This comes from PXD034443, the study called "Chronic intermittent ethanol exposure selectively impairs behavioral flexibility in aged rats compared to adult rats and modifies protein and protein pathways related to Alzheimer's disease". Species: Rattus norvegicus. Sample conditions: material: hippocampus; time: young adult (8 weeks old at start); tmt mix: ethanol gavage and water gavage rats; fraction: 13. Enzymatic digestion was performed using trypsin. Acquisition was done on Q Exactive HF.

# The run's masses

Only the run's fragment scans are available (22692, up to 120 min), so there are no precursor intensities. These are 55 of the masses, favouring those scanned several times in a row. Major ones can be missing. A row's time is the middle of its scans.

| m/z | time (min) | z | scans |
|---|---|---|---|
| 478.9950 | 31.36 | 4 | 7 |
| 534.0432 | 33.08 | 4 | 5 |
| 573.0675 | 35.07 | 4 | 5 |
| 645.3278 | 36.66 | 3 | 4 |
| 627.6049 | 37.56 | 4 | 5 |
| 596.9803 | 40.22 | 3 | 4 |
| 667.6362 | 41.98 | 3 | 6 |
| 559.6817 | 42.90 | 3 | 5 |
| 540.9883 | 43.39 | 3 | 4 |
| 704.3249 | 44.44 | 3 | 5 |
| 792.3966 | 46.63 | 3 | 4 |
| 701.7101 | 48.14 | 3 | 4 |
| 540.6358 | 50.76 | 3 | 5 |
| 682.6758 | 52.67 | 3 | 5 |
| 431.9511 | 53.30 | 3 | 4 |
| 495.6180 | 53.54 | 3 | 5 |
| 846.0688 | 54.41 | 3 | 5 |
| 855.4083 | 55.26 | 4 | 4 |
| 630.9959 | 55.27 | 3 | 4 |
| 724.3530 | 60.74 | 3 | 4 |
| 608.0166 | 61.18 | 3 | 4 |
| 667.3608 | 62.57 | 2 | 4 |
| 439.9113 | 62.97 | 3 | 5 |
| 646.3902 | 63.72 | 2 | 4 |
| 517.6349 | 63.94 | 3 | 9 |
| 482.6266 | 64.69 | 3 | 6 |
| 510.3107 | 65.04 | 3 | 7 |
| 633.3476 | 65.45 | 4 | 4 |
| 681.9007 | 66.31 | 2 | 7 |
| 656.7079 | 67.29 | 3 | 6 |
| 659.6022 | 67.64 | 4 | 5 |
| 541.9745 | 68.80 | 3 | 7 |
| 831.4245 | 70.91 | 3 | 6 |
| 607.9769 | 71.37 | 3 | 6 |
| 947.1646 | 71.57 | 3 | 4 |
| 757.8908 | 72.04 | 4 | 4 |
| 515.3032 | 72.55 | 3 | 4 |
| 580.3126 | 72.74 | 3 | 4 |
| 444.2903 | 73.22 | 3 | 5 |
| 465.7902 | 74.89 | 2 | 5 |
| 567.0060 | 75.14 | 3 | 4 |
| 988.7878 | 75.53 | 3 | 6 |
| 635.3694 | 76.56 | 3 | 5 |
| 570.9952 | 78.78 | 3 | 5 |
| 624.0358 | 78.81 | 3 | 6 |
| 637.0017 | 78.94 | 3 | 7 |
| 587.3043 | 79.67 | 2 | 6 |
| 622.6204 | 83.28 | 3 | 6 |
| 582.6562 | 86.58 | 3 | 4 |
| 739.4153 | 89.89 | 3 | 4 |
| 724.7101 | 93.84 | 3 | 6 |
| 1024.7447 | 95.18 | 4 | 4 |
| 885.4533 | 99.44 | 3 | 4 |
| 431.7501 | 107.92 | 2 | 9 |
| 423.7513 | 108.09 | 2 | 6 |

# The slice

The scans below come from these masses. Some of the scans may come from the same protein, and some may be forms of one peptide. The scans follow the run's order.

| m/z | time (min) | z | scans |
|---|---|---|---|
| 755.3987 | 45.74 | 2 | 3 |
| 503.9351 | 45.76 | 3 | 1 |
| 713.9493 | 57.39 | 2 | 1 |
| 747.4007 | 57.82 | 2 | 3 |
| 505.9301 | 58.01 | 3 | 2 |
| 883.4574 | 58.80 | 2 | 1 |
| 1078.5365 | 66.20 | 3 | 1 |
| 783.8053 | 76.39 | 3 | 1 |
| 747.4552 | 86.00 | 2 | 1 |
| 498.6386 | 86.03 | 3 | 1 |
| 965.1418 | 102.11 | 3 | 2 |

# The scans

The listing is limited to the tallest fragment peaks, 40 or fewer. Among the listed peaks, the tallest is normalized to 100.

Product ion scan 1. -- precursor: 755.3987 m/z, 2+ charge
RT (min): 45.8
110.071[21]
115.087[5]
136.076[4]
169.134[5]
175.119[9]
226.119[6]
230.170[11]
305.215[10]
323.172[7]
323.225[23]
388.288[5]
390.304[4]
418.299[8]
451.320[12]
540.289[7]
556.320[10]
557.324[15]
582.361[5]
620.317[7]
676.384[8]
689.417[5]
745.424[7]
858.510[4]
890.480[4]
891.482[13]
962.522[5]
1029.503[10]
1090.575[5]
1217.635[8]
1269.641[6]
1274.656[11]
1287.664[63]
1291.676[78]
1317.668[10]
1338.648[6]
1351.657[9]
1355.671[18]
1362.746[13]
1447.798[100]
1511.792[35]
Best hit: (+304.21)-IEEVDAQM(+15.99)VR
Probability correct: 90%
Source protein: Cytochrome b-c1 complex subunit 1, mitochondrial (Uqcrc1, Q68FY0)
Identified fragments: 175.119 y1; 305.215 tag ion; 390.304 a1; 418.299 b1; 556.320 y5-CH4SO; 620.317 y5; 676.384 b3; 890.480 b5; 1317.668 b9-H2O

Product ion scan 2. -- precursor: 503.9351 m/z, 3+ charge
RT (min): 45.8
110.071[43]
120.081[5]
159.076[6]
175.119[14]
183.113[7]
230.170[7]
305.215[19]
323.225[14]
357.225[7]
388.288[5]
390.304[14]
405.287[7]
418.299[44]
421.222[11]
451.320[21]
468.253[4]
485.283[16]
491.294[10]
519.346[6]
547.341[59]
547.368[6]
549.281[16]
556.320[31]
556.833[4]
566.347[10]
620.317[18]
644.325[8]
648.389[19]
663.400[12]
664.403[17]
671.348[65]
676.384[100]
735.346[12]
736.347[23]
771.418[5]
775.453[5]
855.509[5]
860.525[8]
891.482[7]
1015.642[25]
The same neutral mass as scan 1, in a different charge state and at about the same time. Shared peaks include that scan's b1, b3, y1 and y5.
Best hit: (+304.21)-IEEVDAQM(+15.99)VR
Probability correct: 99%
Source protein: Cytochrome b-c1 complex subunit 1, mitochondrial (Uqcrc1, Q68FY0)
Identified fragments: 175.119 y1; 305.215 tag ion; 357.225 y3-CH4SO; 390.304 a1; 418.299 b1; 421.222 y3; 485.283 y4-CH4SO; 519.346 a2; 547.341 b2; 549.281 y4; 556.320 y5-CH4SO; 620.317 y5; 648.389 a3; 671.348 y6-CH4SO; 676.384 b3; 735.346 y6; 775.453 b4

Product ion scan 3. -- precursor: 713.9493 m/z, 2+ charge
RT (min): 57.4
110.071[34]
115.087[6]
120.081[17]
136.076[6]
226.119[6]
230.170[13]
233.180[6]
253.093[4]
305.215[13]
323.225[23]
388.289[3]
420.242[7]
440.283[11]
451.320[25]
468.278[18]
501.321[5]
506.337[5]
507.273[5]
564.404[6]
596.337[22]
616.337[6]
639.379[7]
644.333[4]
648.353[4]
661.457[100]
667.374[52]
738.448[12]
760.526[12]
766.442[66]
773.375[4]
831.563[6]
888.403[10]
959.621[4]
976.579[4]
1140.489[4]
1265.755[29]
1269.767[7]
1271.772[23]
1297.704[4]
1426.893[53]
Best hit: (+304.21)-YQAVPLK(+304.21)
Probability correct: 99%
Source protein: ATP-binding cassette sub-family C member 8 (Abcc8, Q09429)
Identified fragments: 136.076 immonium Y; 305.215 tag ion; 440.283 a1; 451.320 y1; 468.278 b1; 564.404 y2; 596.337 b2; 639.379 a3; 661.457 y3; 667.374 b3; 738.448 a4; 760.526 y4; 766.442 b4; 831.563 y5; 959.621 y6; 976.579 b6; 1426.893 precursor

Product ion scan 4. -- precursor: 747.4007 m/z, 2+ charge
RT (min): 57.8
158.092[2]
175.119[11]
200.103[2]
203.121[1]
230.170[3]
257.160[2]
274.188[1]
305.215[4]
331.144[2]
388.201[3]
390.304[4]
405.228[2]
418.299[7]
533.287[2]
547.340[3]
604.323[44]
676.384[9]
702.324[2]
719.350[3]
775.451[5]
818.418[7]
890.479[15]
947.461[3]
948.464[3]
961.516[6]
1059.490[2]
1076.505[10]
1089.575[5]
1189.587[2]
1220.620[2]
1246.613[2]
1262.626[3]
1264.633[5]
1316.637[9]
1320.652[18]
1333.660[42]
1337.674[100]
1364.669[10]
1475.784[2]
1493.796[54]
Relative to scan 1, this peptide measures about 16.00 Da lighter. Shared peaks include scan 1's b1, b3, b5 and y1. Moved by the same mass: that scan's y5 to 604.323.
Best hit: (+304.21)-IEEVDAQMVR
Probability correct: 99%
Source protein: Cytochrome b-c1 complex subunit 1, mitochondrial (Uqcrc1, Q68FY0)
Identified fragments: 158.092 y1-NH3; 175.119 y1; 257.160 y2-NH3; 274.188 y2; 305.215 tag ion; 331.144 int AQM; 388.201 y3-NH3; 390.304 a1; 405.228 y3; 418.299 b1; 533.287 y4; 547.340 b2; 604.323 y5; 676.384 b3; 702.324 y6-NH3; 719.350 y6; 775.451 b4; 818.418 y7; 890.479 b5; 947.461 y8; 948.464 y8 isotope; 961.516 b6; 1076.505 y9; 1089.575 b7; 1220.620 b8; 1493.796 precursor

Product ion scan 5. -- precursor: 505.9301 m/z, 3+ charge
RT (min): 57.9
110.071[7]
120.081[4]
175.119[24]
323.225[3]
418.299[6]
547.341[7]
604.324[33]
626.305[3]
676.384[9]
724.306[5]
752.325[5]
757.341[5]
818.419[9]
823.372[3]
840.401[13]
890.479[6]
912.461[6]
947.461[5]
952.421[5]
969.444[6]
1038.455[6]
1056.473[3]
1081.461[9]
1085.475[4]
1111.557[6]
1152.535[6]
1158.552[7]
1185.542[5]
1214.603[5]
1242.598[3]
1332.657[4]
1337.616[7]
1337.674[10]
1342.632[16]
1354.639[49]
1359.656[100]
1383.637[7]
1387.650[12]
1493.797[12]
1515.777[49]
Compared with scan 4, the neutral mass is about 21.98 Da heavier. The peaks in common include scan 4's b1, b2, b3, y1 and y5. Shifted by that mass: that scan's b5 to 912.461, b7 to 1111.557, b8 to 1242.598, y7 to 840.401, y8 to 969.444.
Best hit: (+304.21)-IEEVDAQMVR plus a sodium ion in place of a proton (+21.982 Da), site not determined
Probability correct: 90%
Source protein: Cytochrome b-c1 complex subunit 1, mitochondrial (Uqcrc1, Q68FY0)
Identified fragments: 175.119 y1; 418.299 b1; 547.341 b2; 604.324 y5; 676.384 b3; 724.306 y6-NH3; 823.372 y7-NH3; 840.401 y7; 912.461 b5; 952.421 y8-NH3; 969.444 y8; 1081.461 y9-NH3; 1111.557 b7; 1214.603 a8; 1242.598 b8; 1515.777 precursor

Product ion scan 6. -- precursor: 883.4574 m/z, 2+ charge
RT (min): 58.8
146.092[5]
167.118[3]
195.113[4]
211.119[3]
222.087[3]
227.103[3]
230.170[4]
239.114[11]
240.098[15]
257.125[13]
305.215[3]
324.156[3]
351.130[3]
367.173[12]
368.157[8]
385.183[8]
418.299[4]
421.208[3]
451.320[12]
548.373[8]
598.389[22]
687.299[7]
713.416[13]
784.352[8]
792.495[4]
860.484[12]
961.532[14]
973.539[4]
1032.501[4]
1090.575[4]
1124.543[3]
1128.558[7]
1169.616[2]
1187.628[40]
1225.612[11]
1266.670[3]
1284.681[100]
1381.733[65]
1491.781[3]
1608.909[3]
Best hit: QQQPPPETFDFK(+304.21)
Probability correct: 99%
Source protein: Dynactin subunit 1 (Dctn1, P28023)
Identified fragments: 167.118 int PP-CO; 195.113 int PP; 227.103 int PE; 239.114 b2-H2O; 240.098 b2-NH3; 257.125 b2; 305.215 tag ion; 324.156 int PPE; 367.173 b3-H2O; 368.157 b3-NH3; 385.183 b3; 421.208 int PPPE; 451.320 y1; 598.389 y2; 687.299 int PPETFD; 713.416 y3; 860.484 y4; 961.532 y5; 1090.575 y6; 1169.616 y7-H2O; 1187.628 y7; 1266.670 y8-H2O; 1284.681 y8; 1381.733 y9; 1491.781 y10-H2O

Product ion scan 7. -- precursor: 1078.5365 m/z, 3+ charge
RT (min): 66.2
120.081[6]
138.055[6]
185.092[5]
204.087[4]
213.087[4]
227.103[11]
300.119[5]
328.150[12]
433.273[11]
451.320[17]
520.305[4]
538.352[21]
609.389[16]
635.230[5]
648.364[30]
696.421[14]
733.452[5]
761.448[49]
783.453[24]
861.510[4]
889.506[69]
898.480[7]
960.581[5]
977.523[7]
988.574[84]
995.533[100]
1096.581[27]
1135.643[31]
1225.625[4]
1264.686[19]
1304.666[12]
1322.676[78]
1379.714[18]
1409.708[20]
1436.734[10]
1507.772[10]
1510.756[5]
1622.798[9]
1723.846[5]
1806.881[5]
Best hit: (+304.21)-QSQIQVFEDGADTTSPETPDSSASK(+304.21)
Probability correct: 99%
Source protein: Dynactin subunit 1 (Dctn1, P28023)
Identified fragments: 120.081 immonium F; 185.092 int SP; 213.087 int PD; 227.103 int PE; 300.119 int PDS; 328.150 int PET; 433.273 b1; 451.320 y1; 520.305 b2; 538.352 y2; 609.389 y3; 648.364 b3; 696.421 y4; 733.452 a4; 761.448 b4; 783.453 y5; 861.510 a5; 889.506 b5; 898.480 y6; 960.581 a6; 977.523 y7-H2O; 988.574 b6; 995.533 y7; 1096.581 y8; 1135.643 b7; 1225.625 y9; 1264.686 b8; 1304.666 y10-H2O; 1322.676 y10; 1379.714 b9; 1409.708 y11; 1436.734 b10; 1507.772 b11; 1510.756 y12; 1622.798 b12; 1723.846 b13; 1806.881 b14-H2O

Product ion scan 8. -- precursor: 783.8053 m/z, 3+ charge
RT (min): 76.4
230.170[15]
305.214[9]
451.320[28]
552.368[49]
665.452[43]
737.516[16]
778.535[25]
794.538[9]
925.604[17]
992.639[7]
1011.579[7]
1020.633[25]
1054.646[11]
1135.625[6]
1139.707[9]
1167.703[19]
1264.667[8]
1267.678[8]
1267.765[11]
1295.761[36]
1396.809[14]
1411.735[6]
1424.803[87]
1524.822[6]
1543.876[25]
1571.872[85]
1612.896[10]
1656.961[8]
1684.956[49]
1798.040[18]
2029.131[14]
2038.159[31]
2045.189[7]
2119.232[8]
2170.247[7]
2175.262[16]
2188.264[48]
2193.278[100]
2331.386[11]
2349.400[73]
Best hit: (+304.21)-K(+304.21)GPEFQEFLLTK(+304.21)
Probability correct: 99%
Source protein: Rap1 GTPase-activating protein (Rap1gap, A0A8I5ZN32)
Identified fragments: 305.214 tag ion; 451.320 y1; 552.368 y2; 665.452 y3; 737.516 b1; 778.535 y4; 794.538 b2; 925.604 y5; 992.639 a4; 1020.633 b4; 1054.646 y6; 1139.707 a5; 1167.703 b5; 1267.765 a6; 1295.761 b6; 1396.809 a7; 1424.803 b7; 1543.876 a8; 1571.872 b8; 1612.896 y11; 1656.961 a9; 1684.956 b9; 1798.040 b10; 2349.400 precursor

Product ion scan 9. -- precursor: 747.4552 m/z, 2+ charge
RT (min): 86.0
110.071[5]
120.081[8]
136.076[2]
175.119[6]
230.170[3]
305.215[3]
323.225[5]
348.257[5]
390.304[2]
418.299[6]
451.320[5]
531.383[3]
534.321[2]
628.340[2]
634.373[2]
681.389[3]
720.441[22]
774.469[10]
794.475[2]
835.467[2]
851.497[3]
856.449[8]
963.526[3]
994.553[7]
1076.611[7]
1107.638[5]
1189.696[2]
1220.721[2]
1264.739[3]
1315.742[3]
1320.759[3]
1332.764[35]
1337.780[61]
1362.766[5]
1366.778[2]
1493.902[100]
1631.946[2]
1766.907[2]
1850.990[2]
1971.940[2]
Best hit: (+304.21)-LLQDYGLIVR
Probability correct: 99%
Source protein: Exonuclease 3'-5' domain-containing protein 2 (Exd2, B2GUW4)
Identified fragments: 136.076 immonium Y; 175.119 y1; 305.215 tag ion; 390.304 a1; 418.299 b1; 531.383 b2; 720.441 y6; 774.469 b4; 835.467 y7; 963.526 y8; 994.553 b6; 1076.611 y9; 1107.638 b7; 1220.721 b8; 1493.902 precursor

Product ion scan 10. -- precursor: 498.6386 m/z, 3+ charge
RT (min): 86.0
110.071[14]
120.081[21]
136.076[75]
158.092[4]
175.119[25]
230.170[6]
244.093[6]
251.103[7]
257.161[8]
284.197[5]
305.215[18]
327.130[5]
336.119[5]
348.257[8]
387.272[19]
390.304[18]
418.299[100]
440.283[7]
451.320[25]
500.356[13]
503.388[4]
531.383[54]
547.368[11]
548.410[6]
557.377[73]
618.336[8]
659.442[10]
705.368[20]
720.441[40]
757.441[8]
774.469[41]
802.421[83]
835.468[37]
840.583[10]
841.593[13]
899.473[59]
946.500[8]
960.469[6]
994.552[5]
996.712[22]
Same neutral mass as scan 9, in a different charge state and at about the same time. The peaks in common include scan 9's b1, b2, b4, b6, y1, y6 and y7.
Best hit: (+304.21)-LLQDYGLIVR
Probability correct: 99%
Source protein: Exonuclease 3'-5' domain-containing protein 2 (Exd2, B2GUW4)
Identified fragments: 136.076 immonium Y; 158.092 y1-NH3; 175.119 y1; 244.093 int QD; 257.161 y2-NH3; 284.197 int GLI; 305.215 tag ion; 336.119 int DYG; 387.272 y3; 390.304 a1; 418.299 b1; 500.356 y4; 503.388 a2; 531.383 b2; 557.377 y5; 659.442 b3; 720.441 y6; 757.441 b4-NH3; 774.469 b4; 835.468 y7; 946.500 y8-NH3; 994.552 b6

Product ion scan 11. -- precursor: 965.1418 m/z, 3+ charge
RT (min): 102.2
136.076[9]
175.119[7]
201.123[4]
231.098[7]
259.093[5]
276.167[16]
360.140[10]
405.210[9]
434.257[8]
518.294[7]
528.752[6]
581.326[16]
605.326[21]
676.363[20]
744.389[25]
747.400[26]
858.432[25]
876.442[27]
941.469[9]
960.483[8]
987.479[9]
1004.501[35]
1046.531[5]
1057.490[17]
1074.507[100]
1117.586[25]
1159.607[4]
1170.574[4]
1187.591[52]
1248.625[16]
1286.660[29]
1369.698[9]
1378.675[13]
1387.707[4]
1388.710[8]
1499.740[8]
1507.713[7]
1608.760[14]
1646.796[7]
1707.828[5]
Best hit: (+304.21)-EFYNTDIVTEEMLQEAASLETR
Probability correct: 99%
Source protein: Exonuclease 3'-5' domain-containing protein 2 (Exd2, B2GUW4)
Identified fragments: 136.076 immonium Y; 175.119 y1; 201.123 int VT; 231.098 int TE; 259.093 int EE; 276.167 y2; 360.140 int TEE; 405.210 y3; 434.257 b1; 518.294 y4; 581.326 b2; 605.326 y5; 676.363 y6; 744.389 b3; 747.400 y7; 858.432 b4; 876.442 y8; 941.469 b5-H2O; 987.479 y9-NH3; 1004.501 y9; 1057.490 b6-NH3; 1074.507 b6; 1117.586 y10; 1170.574 b7-NH3; 1187.591 b7; 1248.625 y11; 1286.660 b8; 1369.698 b9-H2O; 1387.707 b9

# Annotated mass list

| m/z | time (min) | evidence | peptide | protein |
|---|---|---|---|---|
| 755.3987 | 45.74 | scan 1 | (+304.21)-IEEVDAQM(+15.99)VR | Uqcrc1 |
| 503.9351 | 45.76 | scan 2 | (+304.21)-IEEVDAQM(+15.99)VR | Uqcrc1 |
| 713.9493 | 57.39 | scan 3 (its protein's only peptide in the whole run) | (+304.21)-YQAVPLK(+304.21) | Abcc8 (rests on one peptide) |
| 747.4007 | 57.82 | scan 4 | (+304.21)-IEEVDAQMVR | Uqcrc1 |
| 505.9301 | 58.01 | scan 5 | (+304.21)-IEEVDAQMVR with a sodium ion in place of a proton (+21.982 Da); the site is not settled | Uqcrc1 |
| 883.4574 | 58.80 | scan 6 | QQQPPPETFDFK(+304.21) | Dctn1 |
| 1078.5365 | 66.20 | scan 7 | (+304.21)-QSQIQVFEDGADTTSPETPDSSASK(+304.21) | Dctn1 |
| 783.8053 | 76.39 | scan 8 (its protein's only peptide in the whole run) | (+304.21)-K(+304.21)GPEFQEFLLTK(+304.21) | Rap1gap (rests on one peptide) |
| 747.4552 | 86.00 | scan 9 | (+304.21)-LLQDYGLIVR | Exd2 |
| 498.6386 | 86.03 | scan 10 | (+304.21)-LLQDYGLIVR | Exd2 |
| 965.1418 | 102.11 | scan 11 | (+304.21)-EFYNTDIVTEEMLQEAASLETR | Exd2 |

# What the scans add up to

- Scans 6 and 7: 2 peptides of Dynactin subunit 1 (Dctn1, P28023). These scans cover residues 91-115 and 544-555 of its 1280 residues.
- Scans 9, 10 and 11: 2 peptides of Exonuclease 3'-5' domain-containing protein 2 (Exd2, B2GUW4). These scans cover residues 202-211 and 556-577 of its 648 residues.